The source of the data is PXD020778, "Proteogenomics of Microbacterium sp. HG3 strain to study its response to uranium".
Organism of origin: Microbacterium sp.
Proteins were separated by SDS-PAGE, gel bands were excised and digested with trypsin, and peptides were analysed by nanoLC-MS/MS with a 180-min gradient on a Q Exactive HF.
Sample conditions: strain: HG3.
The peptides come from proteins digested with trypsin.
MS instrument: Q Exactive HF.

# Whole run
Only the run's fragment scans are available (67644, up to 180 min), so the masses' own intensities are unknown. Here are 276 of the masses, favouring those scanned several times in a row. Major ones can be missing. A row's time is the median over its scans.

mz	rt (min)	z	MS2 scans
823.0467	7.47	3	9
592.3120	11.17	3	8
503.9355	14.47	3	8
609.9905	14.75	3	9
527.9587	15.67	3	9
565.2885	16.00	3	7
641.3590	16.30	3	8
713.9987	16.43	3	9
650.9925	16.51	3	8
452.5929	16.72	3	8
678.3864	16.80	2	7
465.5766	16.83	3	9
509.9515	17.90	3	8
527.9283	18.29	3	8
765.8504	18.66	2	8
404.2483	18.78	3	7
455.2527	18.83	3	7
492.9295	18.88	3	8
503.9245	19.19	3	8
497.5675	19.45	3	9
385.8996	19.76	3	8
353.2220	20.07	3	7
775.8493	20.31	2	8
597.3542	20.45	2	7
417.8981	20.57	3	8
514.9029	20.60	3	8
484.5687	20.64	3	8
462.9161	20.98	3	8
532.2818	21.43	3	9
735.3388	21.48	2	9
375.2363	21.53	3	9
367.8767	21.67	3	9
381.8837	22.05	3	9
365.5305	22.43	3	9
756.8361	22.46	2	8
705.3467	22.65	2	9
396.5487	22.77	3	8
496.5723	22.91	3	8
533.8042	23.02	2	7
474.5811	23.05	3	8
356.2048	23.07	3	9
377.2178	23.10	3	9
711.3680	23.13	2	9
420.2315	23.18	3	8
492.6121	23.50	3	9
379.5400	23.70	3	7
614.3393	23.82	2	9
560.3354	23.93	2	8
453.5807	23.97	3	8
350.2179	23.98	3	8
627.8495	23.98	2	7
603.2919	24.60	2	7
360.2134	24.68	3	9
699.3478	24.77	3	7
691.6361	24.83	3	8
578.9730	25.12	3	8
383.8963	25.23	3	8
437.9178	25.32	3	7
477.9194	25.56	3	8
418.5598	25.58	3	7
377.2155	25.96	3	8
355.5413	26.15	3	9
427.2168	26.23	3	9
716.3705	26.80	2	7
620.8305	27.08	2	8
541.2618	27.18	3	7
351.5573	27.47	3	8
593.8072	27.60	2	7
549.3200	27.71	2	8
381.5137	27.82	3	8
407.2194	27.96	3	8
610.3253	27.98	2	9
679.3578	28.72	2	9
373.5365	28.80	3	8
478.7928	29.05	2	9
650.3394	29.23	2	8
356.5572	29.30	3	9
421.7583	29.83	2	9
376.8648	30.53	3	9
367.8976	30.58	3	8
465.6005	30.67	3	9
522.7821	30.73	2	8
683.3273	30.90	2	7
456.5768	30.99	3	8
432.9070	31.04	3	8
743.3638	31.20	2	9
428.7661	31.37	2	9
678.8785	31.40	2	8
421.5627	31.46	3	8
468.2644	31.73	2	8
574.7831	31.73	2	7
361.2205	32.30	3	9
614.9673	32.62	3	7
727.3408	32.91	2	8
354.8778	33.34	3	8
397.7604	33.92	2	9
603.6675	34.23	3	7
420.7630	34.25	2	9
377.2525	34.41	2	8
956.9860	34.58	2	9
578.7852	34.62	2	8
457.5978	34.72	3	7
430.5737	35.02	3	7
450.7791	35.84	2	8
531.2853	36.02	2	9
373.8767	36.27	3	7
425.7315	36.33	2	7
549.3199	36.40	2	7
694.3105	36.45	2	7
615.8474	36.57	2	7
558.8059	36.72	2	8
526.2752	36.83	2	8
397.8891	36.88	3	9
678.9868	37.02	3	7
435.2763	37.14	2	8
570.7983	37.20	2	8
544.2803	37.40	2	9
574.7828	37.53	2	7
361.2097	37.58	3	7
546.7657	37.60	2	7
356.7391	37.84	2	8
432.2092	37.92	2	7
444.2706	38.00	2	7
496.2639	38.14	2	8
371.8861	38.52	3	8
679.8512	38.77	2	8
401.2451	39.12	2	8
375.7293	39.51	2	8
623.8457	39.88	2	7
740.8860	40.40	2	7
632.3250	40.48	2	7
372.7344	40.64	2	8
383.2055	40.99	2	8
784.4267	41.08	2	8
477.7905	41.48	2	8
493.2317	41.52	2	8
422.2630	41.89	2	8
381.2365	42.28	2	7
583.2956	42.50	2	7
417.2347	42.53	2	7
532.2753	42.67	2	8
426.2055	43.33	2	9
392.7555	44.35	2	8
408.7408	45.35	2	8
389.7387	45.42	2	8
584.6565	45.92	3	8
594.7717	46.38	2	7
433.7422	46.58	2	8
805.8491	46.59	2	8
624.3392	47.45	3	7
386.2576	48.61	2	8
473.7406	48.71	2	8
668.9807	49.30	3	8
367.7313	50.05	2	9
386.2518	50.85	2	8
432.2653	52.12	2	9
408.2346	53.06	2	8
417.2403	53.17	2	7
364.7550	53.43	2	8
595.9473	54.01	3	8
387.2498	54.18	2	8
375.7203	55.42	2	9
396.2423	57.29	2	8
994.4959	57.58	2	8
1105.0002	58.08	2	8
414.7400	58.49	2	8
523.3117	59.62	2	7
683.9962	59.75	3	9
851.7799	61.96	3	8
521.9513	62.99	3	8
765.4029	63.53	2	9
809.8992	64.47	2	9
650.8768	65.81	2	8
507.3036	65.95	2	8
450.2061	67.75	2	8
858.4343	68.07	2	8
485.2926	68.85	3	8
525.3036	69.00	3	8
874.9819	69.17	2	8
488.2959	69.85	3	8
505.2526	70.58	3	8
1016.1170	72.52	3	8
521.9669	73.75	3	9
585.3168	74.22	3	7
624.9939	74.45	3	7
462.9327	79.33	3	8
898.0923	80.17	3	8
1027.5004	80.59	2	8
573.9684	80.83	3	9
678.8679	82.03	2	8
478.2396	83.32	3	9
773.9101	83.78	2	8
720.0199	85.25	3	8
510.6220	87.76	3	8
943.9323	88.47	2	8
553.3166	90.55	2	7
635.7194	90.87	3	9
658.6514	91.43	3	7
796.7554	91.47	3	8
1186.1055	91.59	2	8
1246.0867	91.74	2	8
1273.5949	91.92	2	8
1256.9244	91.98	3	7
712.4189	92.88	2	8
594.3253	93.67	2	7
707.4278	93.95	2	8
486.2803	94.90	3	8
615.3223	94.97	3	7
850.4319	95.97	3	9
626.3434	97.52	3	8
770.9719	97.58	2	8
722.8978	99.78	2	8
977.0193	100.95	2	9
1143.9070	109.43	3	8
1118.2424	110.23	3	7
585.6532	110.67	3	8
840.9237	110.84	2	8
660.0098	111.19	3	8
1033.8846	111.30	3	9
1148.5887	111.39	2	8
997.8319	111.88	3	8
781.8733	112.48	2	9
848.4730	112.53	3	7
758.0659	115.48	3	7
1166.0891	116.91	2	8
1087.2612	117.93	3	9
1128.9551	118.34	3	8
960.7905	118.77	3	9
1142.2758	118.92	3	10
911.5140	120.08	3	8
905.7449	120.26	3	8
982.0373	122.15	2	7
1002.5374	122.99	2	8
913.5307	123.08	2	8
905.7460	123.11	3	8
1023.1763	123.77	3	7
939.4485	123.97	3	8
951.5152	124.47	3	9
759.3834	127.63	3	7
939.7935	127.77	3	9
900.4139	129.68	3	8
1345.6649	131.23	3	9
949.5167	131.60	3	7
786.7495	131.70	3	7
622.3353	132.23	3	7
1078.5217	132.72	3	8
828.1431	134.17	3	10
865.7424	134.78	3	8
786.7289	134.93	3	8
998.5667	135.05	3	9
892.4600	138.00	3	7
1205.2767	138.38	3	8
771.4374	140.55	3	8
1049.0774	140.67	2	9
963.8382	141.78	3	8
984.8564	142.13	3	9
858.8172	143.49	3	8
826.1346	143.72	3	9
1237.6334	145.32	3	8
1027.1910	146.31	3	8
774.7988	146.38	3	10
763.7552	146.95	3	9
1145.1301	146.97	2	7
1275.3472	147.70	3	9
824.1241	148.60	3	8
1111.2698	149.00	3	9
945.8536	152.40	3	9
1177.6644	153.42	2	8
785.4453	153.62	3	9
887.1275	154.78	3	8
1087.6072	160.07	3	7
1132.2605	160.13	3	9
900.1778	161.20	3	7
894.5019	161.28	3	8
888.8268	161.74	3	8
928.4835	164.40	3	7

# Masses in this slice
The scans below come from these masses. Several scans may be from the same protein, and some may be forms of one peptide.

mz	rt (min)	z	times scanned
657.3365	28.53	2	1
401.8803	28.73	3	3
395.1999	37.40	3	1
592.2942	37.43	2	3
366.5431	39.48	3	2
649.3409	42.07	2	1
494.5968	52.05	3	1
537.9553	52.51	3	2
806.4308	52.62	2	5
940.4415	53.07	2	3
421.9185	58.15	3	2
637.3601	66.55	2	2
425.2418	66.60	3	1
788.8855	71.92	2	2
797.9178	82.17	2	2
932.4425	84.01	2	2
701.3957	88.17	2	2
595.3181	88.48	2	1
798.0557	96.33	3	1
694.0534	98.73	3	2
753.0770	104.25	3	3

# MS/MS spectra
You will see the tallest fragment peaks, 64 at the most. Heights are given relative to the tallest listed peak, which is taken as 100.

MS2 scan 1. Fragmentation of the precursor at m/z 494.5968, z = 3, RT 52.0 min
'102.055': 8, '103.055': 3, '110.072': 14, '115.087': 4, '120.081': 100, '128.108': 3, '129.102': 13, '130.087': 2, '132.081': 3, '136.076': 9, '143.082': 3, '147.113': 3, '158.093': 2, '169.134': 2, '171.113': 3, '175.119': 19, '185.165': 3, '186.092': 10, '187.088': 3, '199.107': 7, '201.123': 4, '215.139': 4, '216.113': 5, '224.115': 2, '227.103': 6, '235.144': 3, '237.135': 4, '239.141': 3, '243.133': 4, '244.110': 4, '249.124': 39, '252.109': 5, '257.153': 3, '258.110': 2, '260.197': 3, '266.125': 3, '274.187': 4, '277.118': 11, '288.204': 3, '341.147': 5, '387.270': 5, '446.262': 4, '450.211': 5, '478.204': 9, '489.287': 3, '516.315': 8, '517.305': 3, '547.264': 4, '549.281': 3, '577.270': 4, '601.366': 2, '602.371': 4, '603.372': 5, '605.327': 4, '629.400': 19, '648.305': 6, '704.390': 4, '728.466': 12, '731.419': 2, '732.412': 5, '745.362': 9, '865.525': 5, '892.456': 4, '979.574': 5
What each peak is: y1 = 175.119, y2 = 274.187, y3 = 387.270, y4 = 516.315, y5 = 629.400, y6 = 728.466, y7 = 865.525, y8 = 979.574, b2 = 277.118, y1-NH3 = 158.093, a2 = 249.124, int(EP-CO) = 199.107, int(LE-CO) = 215.139, int(NH-CO) = 224.115, int(EP) = 227.103, int(HV) = 237.135, int(LE) = 243.133, int(NH) = 252.109, int(PEN) = 341.147, int(PENH) = 478.204, int(PENHV) = 577.270, Imm-E = 102.055, Imm-H = 110.072, Imm-F = 120.081
Likeliest peptide: FEPENHVLEIVR
Estimated confidence: confident

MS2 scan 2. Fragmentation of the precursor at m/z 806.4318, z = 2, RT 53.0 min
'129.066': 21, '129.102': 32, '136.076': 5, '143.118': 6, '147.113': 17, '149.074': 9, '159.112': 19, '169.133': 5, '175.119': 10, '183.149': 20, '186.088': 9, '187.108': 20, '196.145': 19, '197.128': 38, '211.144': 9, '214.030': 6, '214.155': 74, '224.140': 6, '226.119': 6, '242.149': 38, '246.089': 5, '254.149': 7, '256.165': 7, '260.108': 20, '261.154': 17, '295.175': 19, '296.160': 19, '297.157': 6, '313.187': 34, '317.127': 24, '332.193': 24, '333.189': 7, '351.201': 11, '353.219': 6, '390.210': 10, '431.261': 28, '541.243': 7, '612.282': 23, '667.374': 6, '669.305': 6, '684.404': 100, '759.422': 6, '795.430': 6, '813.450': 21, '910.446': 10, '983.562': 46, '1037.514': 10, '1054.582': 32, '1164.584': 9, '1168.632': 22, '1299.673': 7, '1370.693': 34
What each peak is: y1 = 147.113, y2 = 261.154, y3 = 332.193, y4 = 431.261, y7 = 684.404, y8 = 813.450, y10 = 983.562, y11 = 1054.582, y12 = 1168.632, y13 = 1299.673, b2 = 242.149, b3 = 313.187, y1-H2O = 129.102, y7-NH3 = 667.374, y8-H2O = 795.430, b2-H2O = 224.140, b3-H2O = 295.175, b3-NH3 = 296.160, b5-NH3 = 541.243, b6-NH3 = 612.282, b7-NH3 = 669.305, b9-H2O = 910.446, a2 = 214.155, int(AG) = 129.066, int(NA) = 186.088, int(MN) = 246.089, int(PGV) = 254.149, int(GVV) = 256.165, int(AMN) = 317.127, int(PGVV) = 353.219
Likeliest peptide: QIAMNAGLEPGVVANK
Estimated confidence: confident

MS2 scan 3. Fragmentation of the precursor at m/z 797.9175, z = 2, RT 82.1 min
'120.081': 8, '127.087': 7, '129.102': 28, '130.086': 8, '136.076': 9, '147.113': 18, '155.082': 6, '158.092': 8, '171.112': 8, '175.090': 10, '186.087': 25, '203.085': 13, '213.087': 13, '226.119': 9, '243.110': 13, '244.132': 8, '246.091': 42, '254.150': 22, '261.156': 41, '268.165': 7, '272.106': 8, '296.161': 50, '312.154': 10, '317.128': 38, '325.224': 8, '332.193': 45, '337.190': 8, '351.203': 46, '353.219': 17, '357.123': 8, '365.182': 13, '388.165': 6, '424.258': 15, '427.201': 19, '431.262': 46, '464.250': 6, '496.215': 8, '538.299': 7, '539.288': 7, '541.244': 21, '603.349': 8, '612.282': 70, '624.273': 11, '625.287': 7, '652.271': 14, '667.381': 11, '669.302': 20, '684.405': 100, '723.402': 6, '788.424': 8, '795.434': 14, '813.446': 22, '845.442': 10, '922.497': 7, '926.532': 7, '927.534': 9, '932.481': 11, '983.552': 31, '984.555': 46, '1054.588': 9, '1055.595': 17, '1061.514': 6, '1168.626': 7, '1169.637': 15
Relative to scan 2, the neutral mass is about 17.03 Da lighter. The peaks in common include scan 2's y2, y3, y4, y7, y8, y10, y11 and y12. Moved by the same mass: that scan's b3 to 296.161.
What each peak is: y1 = 147.113, y2 = 261.156, y3 = 332.193, y4 = 431.262, y7 = 684.405, y8 = 813.446, y9 = 926.532, y10 = 983.552, y11 = 1054.588, y12 = 1168.626, b3 = 296.161, b4 = 427.201, b5 = 541.244, b6 = 612.282, b7 = 669.302, y1-H2O = 129.102, y1-NH3 = 130.086, y2-NH3 = 244.132, y7-NH3 = 667.381, y8-H2O = 795.434, b7-NH3 = 652.271, a3 = 268.165, int(PG-CO) = 127.087, int(PG) = 155.082, int(NA-CO) = 158.092, int(GL) = 171.112, int(AM-CO) = 175.090, int(NA) = 186.087, int(AM) = 203.085, int(NAG) = 243.110, int(MN) = 246.091, int(PGV) = 254.150, int(AMN) = 317.128, int(PGVV) = 353.219, int(AMNA) = 388.165, int(PGVVA) = 424.258, int(PGVVAN) = 538.299
Likeliest peptide: (-17.03)-QIAMNAGLEPGVVANK
Estimated confidence: confident
Looks chimeric with: FLVQGTLYPDVVESGGGAGTANIK/3 at m/z 798.42, with y6 = 603.349, y9 = 788.424, b8 = 922.497, y11 = 932.481

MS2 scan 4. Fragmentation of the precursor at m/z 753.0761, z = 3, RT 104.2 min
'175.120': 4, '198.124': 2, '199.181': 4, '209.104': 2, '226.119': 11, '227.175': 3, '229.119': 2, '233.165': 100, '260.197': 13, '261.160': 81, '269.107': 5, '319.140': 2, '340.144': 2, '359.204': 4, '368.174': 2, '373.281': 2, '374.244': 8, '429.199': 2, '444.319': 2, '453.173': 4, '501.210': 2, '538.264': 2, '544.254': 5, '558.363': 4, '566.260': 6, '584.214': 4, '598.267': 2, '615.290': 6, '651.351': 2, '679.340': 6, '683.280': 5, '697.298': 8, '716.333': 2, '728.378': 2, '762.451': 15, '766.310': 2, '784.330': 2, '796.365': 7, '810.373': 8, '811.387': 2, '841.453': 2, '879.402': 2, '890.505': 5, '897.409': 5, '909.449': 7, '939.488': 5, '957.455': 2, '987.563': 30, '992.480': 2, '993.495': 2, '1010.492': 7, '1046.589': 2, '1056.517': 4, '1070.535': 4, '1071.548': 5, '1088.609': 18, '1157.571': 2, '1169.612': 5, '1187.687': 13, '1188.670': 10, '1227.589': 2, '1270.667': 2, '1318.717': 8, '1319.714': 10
What each peak is: y2 = 260.197, y3 = 373.281, y4 = 444.319, y5 = 558.363, y7 = 762.451, y8 = 890.505, y9 = 987.563, y10 = 1088.609, y11 = 1187.687, y12 = 1318.717, b2 = 261.160, b3 = 374.244, b8 = 939.488, b9 = 1070.535, b10 = 1169.612, y12-NH3^2 = 651.351, a2 = 233.165, int(PQ-CO) = 198.124, int(IL-CO) = 199.181, int(AH) = 209.104, int(PQ) = 226.119, int(IL) = 227.175, int(LD) = 229.119, int(HM) = 269.107, int(GFN) = 319.140, int(AHM) = 340.144, int(HMV) = 368.174, int(LDEA) = 429.199, int(DEAH) = 453.173, int(PQGFN) = 544.254, int(PQGFNA) = 615.290, y12 isotope = 1319.714
Likeliest peptide: IFILDEAHMVTPQGFNALLK
Estimated confidence: confident

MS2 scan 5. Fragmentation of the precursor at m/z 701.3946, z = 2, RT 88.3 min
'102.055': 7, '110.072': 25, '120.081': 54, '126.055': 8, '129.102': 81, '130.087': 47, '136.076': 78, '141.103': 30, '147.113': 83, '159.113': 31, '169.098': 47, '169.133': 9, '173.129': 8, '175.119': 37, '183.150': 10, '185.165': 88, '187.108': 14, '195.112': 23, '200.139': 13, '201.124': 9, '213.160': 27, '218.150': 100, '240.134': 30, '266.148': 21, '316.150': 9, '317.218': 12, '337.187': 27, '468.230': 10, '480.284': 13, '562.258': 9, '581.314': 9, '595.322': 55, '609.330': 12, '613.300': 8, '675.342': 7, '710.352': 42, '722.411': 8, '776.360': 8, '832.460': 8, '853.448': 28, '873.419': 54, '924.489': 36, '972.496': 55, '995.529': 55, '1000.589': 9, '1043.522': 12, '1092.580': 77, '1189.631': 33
What each peak is: y1 = 147.113, y2 = 218.150, y3 = 317.218, y4 = 480.284, y5 = 609.330, y6 = 722.411, y7 = 853.448, y8 = 924.489, y9 = 995.529, y10 = 1092.580, y11 = 1189.631, y11^2 = 595.322, b2 = 213.160, y1-H2O = 129.102, y1-NH3 = 130.087, y2-H2O = 200.139, y2-NH3 = 201.124, a2 = 185.165, int(PA-CO) = 141.103, int(PA) = 169.098, int(PP) = 195.112, int(PAA) = 240.134, int(PPAA) = 337.187, int(PPAAM) = 468.230, int(PPAAML) = 581.314, int(PAAMLE) = 613.300, Imm-E = 102.055, Imm-Y = 136.076
Likeliest peptide: LVPPAAMLEYVAK
Estimated confidence: confident

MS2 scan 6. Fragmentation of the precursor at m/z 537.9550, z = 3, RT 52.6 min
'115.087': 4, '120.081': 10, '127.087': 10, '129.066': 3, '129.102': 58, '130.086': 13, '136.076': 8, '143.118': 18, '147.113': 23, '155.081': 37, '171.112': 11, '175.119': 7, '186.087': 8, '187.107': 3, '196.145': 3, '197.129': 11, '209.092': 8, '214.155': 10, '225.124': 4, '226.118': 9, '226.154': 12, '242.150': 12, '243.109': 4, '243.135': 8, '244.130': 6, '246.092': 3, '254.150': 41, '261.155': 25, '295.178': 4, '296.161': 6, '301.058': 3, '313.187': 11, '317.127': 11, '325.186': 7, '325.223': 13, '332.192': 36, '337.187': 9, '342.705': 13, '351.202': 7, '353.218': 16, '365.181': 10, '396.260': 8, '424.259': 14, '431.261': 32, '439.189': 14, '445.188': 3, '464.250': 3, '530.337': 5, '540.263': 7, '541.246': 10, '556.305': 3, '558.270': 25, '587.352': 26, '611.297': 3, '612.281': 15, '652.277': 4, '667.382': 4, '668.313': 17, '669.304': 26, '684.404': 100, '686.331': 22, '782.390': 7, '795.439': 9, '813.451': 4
Same neutral mass as scan 2, at another charge and at about the same time. Shared peaks include that scan's b2, b3, y1, y2, y3, y4, y7 and y8.
What each peak is: y1 = 147.113, y2 = 261.155, y3 = 332.192, y4 = 431.261, y6 = 587.352, y7 = 684.404, y7^2 = 342.705, y8 = 813.451, b2 = 242.150, b3 = 313.187, b5 = 558.270, b7 = 686.331, y1-H2O = 129.102, y1-NH3 = 130.086, y2-NH3 = 244.130, y7-NH3 = 667.382, y8-H2O = 795.439, b2-NH3 = 225.124, b3-H2O = 295.178, b3-NH3 = 296.161, b5-H2O = 540.263, b5-NH3 = 541.246, b6-H2O = 611.297, b6-NH3 = 612.281, b7-H2O = 668.313, b7-NH3 = 669.304, b8-NH3 = 782.390, a2 = 214.155, int(PG-CO) = 127.087, int(AG) = 129.066, int(GL-CO) = 143.118, int(PG) = 155.081, int(GL) = 171.112, int(NA) = 186.087, int(NAG) = 243.109, int(LE) = 243.135, int(MN) = 246.092, int(PGV) = 254.150, int(AMN) = 317.127, int(PGVV) = 353.218, int(PGVVA) = 424.259
Likeliest peptide: QIAMNAGLEPGVVANK
Estimated confidence: confident

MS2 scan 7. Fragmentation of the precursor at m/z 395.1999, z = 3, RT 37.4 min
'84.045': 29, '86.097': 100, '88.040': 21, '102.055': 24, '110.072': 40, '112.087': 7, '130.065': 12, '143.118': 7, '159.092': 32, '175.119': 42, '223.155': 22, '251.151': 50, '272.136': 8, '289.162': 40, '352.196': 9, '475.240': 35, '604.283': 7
What each peak is: y1 = 175.119, y2 = 289.162, y3 = 475.240, y4 = 604.283, b2 = 251.151, b3 = 352.196, y2-NH3 = 272.136, a2 = 223.155, Imm-E-H2O = 84.045, Imm-L/I = 86.097, Imm-D = 88.040, Imm-E = 102.055, Imm-H = 110.072, Imm-R-NH3 = 112.087, Imm-W = 159.092
Likeliest peptide: HLTLDEWNR
Estimated confidence: confident

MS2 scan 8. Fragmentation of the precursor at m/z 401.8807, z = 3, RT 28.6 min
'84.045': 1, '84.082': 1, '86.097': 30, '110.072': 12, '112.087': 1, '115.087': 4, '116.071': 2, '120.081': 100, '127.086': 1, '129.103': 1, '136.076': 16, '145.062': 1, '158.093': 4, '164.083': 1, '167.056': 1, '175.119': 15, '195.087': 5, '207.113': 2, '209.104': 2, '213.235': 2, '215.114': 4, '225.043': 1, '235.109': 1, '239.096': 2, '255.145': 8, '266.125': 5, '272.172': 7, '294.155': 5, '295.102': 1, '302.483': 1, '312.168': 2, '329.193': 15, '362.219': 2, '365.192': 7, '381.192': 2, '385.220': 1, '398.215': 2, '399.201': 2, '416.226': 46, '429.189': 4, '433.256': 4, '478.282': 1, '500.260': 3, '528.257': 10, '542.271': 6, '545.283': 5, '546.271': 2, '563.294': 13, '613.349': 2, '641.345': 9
What each peak is: y1 = 175.119, y2 = 272.172, y3 = 329.193, y4 = 416.226, y5 = 563.294, b3 = 294.155, b4 = 365.192, b5 = 528.257, b6 = 641.345, y1-NH3 = 158.093, y2-NH3 = 255.145, y3-NH3 = 312.168, y4-H2O = 398.215, y4-NH3 = 399.201, y5-H2O = 545.283, y5-NH3 = 546.271, a2 = 129.103, a5 = 500.260, a6 = 613.349, int(SG) = 145.062, int(GH) = 195.087, int(AY-CO) = 207.113, int(HA) = 209.104, int(AY) = 235.109, int(GHA) = 266.125, int(GHAY) = 429.189, Imm-L/I = 86.097, Imm-H = 110.072, Imm-R-NH3 = 112.087, Imm-F = 120.081, Imm-Y = 136.076
Likeliest peptide: VGHAYLFSGPR
Estimated confidence: confident

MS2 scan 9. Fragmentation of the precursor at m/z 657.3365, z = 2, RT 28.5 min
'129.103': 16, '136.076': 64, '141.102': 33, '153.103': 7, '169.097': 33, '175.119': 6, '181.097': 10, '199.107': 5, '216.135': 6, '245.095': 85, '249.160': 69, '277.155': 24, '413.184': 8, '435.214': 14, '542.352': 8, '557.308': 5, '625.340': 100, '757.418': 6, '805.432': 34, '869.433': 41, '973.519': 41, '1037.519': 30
What each peak is: y1 = 175.119, y7 = 625.340, y9 = 869.433, y9^2 = 435.214, y11 = 1037.519, b2 = 277.155, y9-CH4SO = 805.432, y11-CH4SO = 973.519, a2 = 249.160, int(PA-CO) = 141.102, int(PA) = 169.097, int(PM(+15.99)) = 245.095, int(PAPM(+15.99)) = 413.184, Imm-Y = 136.076
Likeliest peptide: YLPAPM(+15.99)PAGGAPR
Estimated confidence: fairly confident

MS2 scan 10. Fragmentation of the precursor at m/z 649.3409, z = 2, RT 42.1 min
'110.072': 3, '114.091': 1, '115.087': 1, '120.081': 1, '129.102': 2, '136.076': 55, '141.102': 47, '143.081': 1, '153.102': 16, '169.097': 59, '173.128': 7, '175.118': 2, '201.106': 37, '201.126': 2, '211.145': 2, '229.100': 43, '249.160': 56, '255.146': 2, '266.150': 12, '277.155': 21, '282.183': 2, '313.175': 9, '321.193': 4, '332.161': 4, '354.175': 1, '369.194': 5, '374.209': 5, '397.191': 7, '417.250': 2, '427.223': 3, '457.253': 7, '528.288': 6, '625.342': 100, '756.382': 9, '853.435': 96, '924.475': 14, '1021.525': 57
Relative to scan 9, this peptide measures about 15.99 Da lighter. Shared peaks include that scan's b2, y1 and y7. Shifted by that mass, divided by the ion's charge: scan 9's y9 to 853.435, y9^2 to 427.223, y11 to 1021.525.
What each peak is: y1 = 175.118, y5 = 457.253, y6 = 528.288, y7 = 625.342, y7^2 = 313.175, y8 = 756.382, y9 = 853.435, y9^2 = 427.223, y10 = 924.475, y11 = 1021.525, b2 = 277.155, b3 = 374.209, y2-NH3 = 255.146, a2 = 249.160, int(PA-CO) = 141.102, int(PA) = 169.097, int(PM-CO) = 201.106, int(LP) = 211.145, int(PM) = 229.100, int(PAP) = 266.150, int(LPA) = 282.183, int(PAGGA) = 354.175, int(PAPM) = 397.191, Imm-Y = 136.076
Likeliest peptide: YLPAPMPAGGAPR
Estimated confidence: confident

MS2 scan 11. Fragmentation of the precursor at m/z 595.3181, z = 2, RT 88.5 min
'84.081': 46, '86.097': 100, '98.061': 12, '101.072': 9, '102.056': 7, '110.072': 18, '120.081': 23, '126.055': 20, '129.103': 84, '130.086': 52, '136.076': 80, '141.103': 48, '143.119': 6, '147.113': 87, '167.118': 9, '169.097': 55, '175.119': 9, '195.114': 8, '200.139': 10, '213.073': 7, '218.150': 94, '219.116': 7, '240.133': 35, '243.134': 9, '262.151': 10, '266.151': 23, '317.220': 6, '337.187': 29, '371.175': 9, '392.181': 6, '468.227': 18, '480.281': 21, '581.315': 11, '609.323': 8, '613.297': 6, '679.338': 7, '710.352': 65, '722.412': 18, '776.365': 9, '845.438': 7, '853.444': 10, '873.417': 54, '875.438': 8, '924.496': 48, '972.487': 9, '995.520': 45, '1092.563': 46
Compared with scan 5, the neutral mass is about 212.15 Da lighter. Shared peaks include scan 5's y3, y4, y5, y6, y7, y8, y9 and y10.
What each peak is: y1 = 147.113, y2 = 218.150, y3 = 317.220, y4 = 480.281, y5 = 609.323, y6 = 722.412, y7 = 853.444, y8 = 924.496, y9 = 995.520, y10 = 1092.563, b2 = 195.114, b3 = 266.151, b4 = 337.187, b5 = 468.227, b6 = 581.315, b7 = 710.352, b8 = 873.417, b9 = 972.487, y1-H2O = 129.103, y1-NH3 = 130.086, y2-H2O = 200.139, a2 = 167.118, int(PA-CO) = 141.103, int(PA) = 169.097, int(PAA) = 240.133, int(LE) = 243.134, int(PAAM) = 371.175, int(EYV) = 392.181, Imm-K-NH3 = 84.081, Imm-L/I = 86.097, Imm-E = 102.056, Imm-Y = 136.076
Likeliest peptide: PPAAMLEYVAK
Estimated confidence: confident

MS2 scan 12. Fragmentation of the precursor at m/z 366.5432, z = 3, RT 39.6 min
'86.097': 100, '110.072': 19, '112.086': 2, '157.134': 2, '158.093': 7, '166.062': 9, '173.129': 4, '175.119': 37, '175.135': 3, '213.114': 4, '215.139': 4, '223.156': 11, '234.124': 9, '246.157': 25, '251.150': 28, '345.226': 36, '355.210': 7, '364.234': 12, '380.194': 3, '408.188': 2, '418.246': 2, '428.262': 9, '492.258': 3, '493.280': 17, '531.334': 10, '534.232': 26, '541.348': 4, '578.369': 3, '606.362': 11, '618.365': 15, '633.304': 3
What each peak is: y1 = 175.119, y2 = 246.157, y3 = 345.226, y4 = 492.258, b2 = 251.150, b3 = 364.234, b4 = 493.280, b5 = 606.362, y1-NH3 = 158.093, y4-CH4SO = 428.262, y5-CH4SO = 541.348, a2 = 223.156, a5 = 578.369, int(HLE) = 380.194, Imm-L/I = 86.097, Imm-H = 110.072, Imm-R-NH3 = 112.086
Likeliest peptide: LHLELM(+15.99)VAR
Estimated confidence: confident

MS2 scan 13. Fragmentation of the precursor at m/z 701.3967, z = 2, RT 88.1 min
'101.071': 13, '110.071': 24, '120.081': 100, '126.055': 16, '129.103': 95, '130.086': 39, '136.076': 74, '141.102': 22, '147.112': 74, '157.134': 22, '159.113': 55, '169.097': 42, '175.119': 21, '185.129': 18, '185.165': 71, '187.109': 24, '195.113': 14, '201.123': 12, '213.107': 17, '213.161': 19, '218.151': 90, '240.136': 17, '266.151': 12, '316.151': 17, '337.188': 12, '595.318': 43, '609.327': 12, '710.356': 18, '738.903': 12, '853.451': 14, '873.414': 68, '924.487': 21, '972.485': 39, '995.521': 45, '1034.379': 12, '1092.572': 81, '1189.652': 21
Same precursor as scan 5 and at about the same time. Recurring here: that scan's y1, y2, y5, y7, y8, y9, y10 and y11^2.
What each peak is: y1 = 147.112, y2 = 218.151, y5 = 609.327, y7 = 853.451, y8 = 924.487, y9 = 995.521, y10 = 1092.572, y11^2 = 595.318, b2 = 213.161, y1-H2O = 129.103, y1-NH3 = 130.086, y2-NH3 = 201.123, a2 = 185.165, int(PA-CO) = 141.102, int(PA) = 169.097, int(PP) = 195.113, int(PAA) = 240.136, int(PPA) = 266.151, int(PPAA) = 337.188, Imm-Y = 136.076
Likeliest peptide: LVPPAAMLEYVAK
Estimated confidence: confident

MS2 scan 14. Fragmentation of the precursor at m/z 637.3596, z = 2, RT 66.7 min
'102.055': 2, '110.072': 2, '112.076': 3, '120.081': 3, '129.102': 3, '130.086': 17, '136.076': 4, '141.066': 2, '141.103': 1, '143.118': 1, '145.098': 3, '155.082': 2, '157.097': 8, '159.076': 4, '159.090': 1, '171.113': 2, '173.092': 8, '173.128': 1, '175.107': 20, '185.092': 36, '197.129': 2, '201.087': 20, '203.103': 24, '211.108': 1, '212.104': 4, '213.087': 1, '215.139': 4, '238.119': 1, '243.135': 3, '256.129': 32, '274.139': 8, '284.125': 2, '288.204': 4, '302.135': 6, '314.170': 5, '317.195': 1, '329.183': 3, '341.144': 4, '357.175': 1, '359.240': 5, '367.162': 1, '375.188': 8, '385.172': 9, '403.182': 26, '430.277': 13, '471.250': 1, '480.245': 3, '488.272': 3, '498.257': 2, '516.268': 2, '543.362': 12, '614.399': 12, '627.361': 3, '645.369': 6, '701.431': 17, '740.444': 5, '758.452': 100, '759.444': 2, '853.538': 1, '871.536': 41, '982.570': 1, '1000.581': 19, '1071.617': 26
What each peak is: y2 = 288.204, y3 = 359.240, y4 = 430.277, y5 = 543.362, y6 = 614.399, y7 = 701.431, y8 = 758.452, y9 = 871.536, y10 = 1000.581, y11 = 1071.617, b2 = 203.103, b3 = 274.139, b4 = 403.182, b5 = 516.268, y8-H2O = 740.444, y10-H2O = 982.570, b2-H2O = 185.092, b3-H2O = 256.129, b4-H2O = 385.172, b5-H2O = 498.257, a2 = 175.107, a4 = 375.188, a5 = 488.272, int(SA-H2O) = 141.066, int(IG-CO) = 143.118, int(TA-CO) = 145.098, int(TA-H2O) = 155.082, int(SA) = 159.076, int(IG) = 171.113, int(TA) = 173.092, int(AE) = 201.087, int(EI-CO) = 215.139, int(EI) = 243.135, int(TAE-H2O) = 284.125, int(TAE) = 302.135, int(AEI) = 314.170, int(IGSA) = 329.183, Imm-E = 102.055
Likeliest peptide: TTAEIGSAIAARL
Estimated confidence: confident

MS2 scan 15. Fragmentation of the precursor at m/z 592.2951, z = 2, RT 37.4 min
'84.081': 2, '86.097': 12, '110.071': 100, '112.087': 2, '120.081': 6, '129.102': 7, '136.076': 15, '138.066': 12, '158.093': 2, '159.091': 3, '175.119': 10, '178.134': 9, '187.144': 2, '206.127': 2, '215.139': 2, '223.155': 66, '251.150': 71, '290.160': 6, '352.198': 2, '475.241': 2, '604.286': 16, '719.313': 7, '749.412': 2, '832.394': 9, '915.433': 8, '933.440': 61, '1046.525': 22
Same neutral mass as scan 7, at another charge and at about the same time. Shared peaks include scan 7's b2, b3, y1, y3 and y4.
What each peak is: y1 = 175.119, y3 = 475.241, y4 = 604.286, y5 = 719.313, y6 = 832.394, y7 = 933.440, y8 = 1046.525, b2 = 251.150, b3 = 352.198, y1-NH3 = 158.093, y7-H2O = 915.433, a2 = 223.155, int(LT-CO) = 187.144, int(LT) = 215.139, Imm-L/I = 86.097, Imm-H = 110.071, Imm-R-NH3 = 112.087, Imm-W = 159.091
Likeliest peptide: HLTLDEWNR
Estimated confidence: confident

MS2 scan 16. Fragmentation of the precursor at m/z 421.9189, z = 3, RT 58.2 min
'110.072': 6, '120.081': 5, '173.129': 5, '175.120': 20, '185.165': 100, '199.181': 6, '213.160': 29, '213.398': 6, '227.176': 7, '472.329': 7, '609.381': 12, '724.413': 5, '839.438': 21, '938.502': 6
What each peak is: y1 = 175.120, y4 = 472.329, y5 = 609.381, y6 = 724.413, y7 = 839.438, y8 = 938.502, b2 = 213.160, a2 = 185.165, int(LL-CO) = 199.181, int(LL) = 227.176, Imm-H = 110.072
Likeliest peptide: VLLVDDHALLR
Estimated confidence: confident

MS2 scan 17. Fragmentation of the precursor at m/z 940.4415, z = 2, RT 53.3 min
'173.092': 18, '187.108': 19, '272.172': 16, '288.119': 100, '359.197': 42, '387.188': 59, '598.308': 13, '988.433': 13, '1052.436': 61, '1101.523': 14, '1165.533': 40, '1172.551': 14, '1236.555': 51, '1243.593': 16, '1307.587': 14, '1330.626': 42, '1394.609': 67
What each peak is: y2 = 272.172, y10 = 1052.436, y11 = 1165.533, y12 = 1236.555, y13 = 1307.587, y14 = 1394.609, b2 = 173.092, b3 = 288.119, b4 = 387.188, y10-CH4SO = 988.433, y11-CH4SO = 1101.523, y12-CH4SO = 1172.551, y13-CH4SO = 1243.593, y14-CH4SO = 1330.626, int(VS) = 187.108
Likeliest peptide: TADVVSAALDDM(+15.99)SGATSPR
Estimated confidence: confident

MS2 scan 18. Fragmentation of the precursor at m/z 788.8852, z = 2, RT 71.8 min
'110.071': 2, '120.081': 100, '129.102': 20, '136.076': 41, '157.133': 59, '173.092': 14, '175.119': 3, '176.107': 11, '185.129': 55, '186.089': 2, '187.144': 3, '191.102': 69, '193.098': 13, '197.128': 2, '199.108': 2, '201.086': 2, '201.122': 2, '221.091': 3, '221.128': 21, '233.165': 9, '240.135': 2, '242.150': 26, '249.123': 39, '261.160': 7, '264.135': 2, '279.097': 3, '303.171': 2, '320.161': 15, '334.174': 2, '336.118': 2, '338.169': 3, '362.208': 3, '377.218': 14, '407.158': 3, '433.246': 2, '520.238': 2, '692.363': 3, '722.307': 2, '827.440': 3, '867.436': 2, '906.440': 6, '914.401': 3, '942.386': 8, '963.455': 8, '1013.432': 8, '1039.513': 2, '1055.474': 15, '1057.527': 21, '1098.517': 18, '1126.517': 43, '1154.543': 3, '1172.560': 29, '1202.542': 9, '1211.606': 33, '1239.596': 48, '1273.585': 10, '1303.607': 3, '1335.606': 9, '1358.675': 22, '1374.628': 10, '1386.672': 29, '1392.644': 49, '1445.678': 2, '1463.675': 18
What each peak is: y2 = 191.102, y3 = 338.169, y7 = 827.440, y9 = 1057.527, y10 = 1172.560, y11 = 1335.606, y12 = 1392.644, y13 = 1463.675, b2 = 185.129, b3 = 242.150, b5 = 520.238, b8 = 906.440, b9 = 963.455, b10 = 1126.517, b11 = 1239.596, b12 = 1386.672, y2-H2O = 173.092, y3-H2O = 320.161, y4-H2O = 433.246, y9-H2O = 1039.513, y10-H2O = 1154.543, y12-H2O = 1374.628, y13-H2O = 1445.678, a2 = 157.133, a10 = 1098.517, a11 = 1211.606, a12 = 1358.675, int(GY-CO) = 193.098, int(GY) = 221.091, int(FT-CO) = 221.128, int(LF-CO) = 233.165, int(FT) = 249.123, int(LF) = 261.160, int(YD) = 279.097, int(GYL) = 334.174, int(GYD) = 336.118, int(LFT) = 362.208, int(AGYD) = 407.158, Imm-F = 120.081, Imm-Y = 136.076
Likeliest peptide: IAGYDTERGYLFTA
Estimated confidence: confident

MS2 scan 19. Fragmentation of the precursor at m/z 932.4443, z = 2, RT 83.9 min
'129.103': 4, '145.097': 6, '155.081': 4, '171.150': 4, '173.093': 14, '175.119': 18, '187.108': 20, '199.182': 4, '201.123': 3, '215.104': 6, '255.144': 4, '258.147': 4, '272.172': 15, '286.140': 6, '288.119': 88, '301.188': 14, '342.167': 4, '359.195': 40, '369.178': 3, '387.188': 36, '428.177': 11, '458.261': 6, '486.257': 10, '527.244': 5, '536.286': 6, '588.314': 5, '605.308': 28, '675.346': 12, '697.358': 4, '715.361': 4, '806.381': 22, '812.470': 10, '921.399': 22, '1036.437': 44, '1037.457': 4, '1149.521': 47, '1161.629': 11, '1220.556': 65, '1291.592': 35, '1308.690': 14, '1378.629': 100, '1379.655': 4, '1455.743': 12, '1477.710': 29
Compared with scan 17, this peptide measures about 15.99 Da lighter. The peaks in common include scan 17's b2, b3, b4 and y2. Moved by the same mass: scan 17's y10 to 1036.437, y11 to 1149.521, y12 to 1220.556, y13 to 1291.592, y14 to 1378.629.
What each peak is: y1 = 175.119, y2 = 272.172, y6 = 588.314, y7 = 675.346, y8 = 806.381, y9 = 921.399, y10 = 1036.437, y11 = 1149.521, y12 = 1220.556, y13 = 1291.592, y14 = 1378.629, y15 = 1477.710, b2 = 173.093, b3 = 288.119, b4 = 387.188, b5 = 486.257, b8 = 715.361, y2-NH3 = 255.144, b2-H2O = 155.081, b4-H2O = 369.178, b8-H2O = 697.358, a2 = 145.097, a4 = 359.195, a5 = 458.261, int(VS) = 187.108, int(DV) = 215.104, int(VSA) = 258.147, int(ADV) = 286.140
Likeliest peptide: TADVVSAALDDMSGATSPR
Estimated confidence: confident

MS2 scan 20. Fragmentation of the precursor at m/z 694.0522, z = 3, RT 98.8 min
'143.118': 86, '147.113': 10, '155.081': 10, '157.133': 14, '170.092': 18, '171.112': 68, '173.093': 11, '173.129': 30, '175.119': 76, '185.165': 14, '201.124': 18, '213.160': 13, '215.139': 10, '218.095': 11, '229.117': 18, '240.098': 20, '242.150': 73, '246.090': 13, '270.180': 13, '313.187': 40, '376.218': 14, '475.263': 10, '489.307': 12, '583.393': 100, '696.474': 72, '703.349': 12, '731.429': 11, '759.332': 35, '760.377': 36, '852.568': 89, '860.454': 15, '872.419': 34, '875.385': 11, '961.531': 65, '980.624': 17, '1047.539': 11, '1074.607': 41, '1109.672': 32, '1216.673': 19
What each peak is: y1 = 175.119, y5 = 583.393, y6 = 696.474, y8 = 852.568, y9 = 980.624, y10 = 1109.672, b7 = 759.332, b8 = 872.419, int(GVI) = 270.180
Likeliest peptide: LC(+57.02)AEEGVIVEQGVLPLVVR
Estimated confidence: fairly confident

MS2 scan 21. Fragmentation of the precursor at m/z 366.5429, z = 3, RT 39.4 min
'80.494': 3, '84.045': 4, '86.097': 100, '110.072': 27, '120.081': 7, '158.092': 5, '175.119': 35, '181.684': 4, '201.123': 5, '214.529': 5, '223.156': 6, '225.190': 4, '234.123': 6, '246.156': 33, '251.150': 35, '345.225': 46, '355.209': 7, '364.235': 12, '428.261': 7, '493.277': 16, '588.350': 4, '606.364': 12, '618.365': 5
The same precursor as scan 12 and at about the same time. The peaks in common include scan 12's b2, b3, b4, b5, y1, y2 and y3.
What each peak is: y1 = 175.119, y2 = 246.156, y3 = 345.225, b2 = 251.150, b3 = 364.235, b4 = 493.277, b5 = 606.364, y1-NH3 = 158.092, y4-CH4SO = 428.261, b5-H2O = 588.350, a2 = 223.156, Imm-E-H2O = 84.045, Imm-L/I = 86.097, Imm-H = 110.072
Likeliest peptide: LHLELM(+15.99)VAR
Estimated confidence: confident

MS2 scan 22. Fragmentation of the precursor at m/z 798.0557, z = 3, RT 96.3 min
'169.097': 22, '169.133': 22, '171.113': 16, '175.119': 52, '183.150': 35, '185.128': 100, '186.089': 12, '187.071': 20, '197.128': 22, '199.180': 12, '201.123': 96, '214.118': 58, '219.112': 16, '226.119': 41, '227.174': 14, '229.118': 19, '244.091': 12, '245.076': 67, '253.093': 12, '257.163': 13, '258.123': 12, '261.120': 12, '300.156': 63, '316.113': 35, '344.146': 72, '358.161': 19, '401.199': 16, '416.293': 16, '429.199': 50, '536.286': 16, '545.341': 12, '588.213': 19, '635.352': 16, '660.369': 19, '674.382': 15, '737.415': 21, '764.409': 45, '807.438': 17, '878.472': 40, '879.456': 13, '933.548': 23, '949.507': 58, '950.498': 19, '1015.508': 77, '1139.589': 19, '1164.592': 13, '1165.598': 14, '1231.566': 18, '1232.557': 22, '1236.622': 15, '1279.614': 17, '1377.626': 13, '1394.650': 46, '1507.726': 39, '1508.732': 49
What each peak is: y3 = 416.293, y4 = 545.341, y5 = 660.369, y6 = 807.438, y7 = 878.472, y8 = 949.507, y10 = 1164.592, y11 = 1279.614, y12 = 1394.650, y13 = 1507.726, b2 = 185.128, b3 = 300.156, b4 = 429.199, y12-NH3 = 1377.626, int(ADE) = 316.113, int(IDD) = 344.146, int(DEI) = 358.161, y10 isotope = 1165.598, y13 isotope = 1508.732
Likeliest peptide: IADEIDDILDDNTAAFDELRK
Estimated confidence: confident

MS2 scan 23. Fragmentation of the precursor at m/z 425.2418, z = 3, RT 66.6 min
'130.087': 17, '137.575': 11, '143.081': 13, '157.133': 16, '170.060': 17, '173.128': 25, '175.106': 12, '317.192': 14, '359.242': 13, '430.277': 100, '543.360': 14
The same neutral mass as scan 14, in a different charge state and at about the same time. The peaks in common include that scan's y3, y4 and y5.
What each peak is: y3 = 359.242, y4 = 430.277, y5 = 543.360, a2 = 175.106, int(AA) = 143.081
Likeliest peptide: TTAEIGSAIAARL
Estimated confidence: fairly confident

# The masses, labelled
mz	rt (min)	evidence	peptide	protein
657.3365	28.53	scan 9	YLPAPM(+15.99)PAGGAPR	dnaX
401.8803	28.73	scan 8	VGHAYLFSGPR	dnaX
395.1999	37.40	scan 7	HLTLDEWNR	-
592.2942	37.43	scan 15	HLTLDEWNR	-
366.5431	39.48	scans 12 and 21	LHLELM(+15.99)VAR	dnaX
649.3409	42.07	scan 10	YLPAPMPAGGAPR	dnaX
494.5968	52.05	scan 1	FEPENHVLEIVR	-
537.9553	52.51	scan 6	QIAMNAGLEPGVVANK	-
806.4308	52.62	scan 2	QIAMNAGLEPGVVANK	-
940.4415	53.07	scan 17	TADVVSAALDDM(+15.99)SGATSPR	dnaX
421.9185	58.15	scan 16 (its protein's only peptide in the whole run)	VLLVDDHALLR	DNA-binding response regulator (A0A4Y4B6G1) (rests on one peptide)
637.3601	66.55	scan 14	TTAEIGSAIAARL	-
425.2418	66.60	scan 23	TTAEIGSAIAARL	-
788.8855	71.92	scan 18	IAGYDTERGYLFTA	-
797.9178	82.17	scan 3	(-17.03)-QIAMNAGLEPGVVANK	-
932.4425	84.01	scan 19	TADVVSAALDDMSGATSPR	dnaX
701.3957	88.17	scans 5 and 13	LVPPAAMLEYVAK	dnaX
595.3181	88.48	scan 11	PPAAMLEYVAK	dnaX
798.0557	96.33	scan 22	IADEIDDILDDNTAAFDELRK	-
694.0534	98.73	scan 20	LC(+57.02)AEEGVIVEQGVLPLVVR	dnaX
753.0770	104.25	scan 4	IFILDEAHMVTPQGFNALLK	dnaX

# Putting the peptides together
- Scans 4, 5, 8, 9, 10, 11, 12, 13, 17, 19, 20 and 21: 8 peptides of DNA polymerase III subunit gamma/tau (dnaX, A0AAD3X525, Microbacterium maritypicum). These scans cover residues 36-46, 123-142, 178-209, 340-367 and 563-575 of its 759 residues.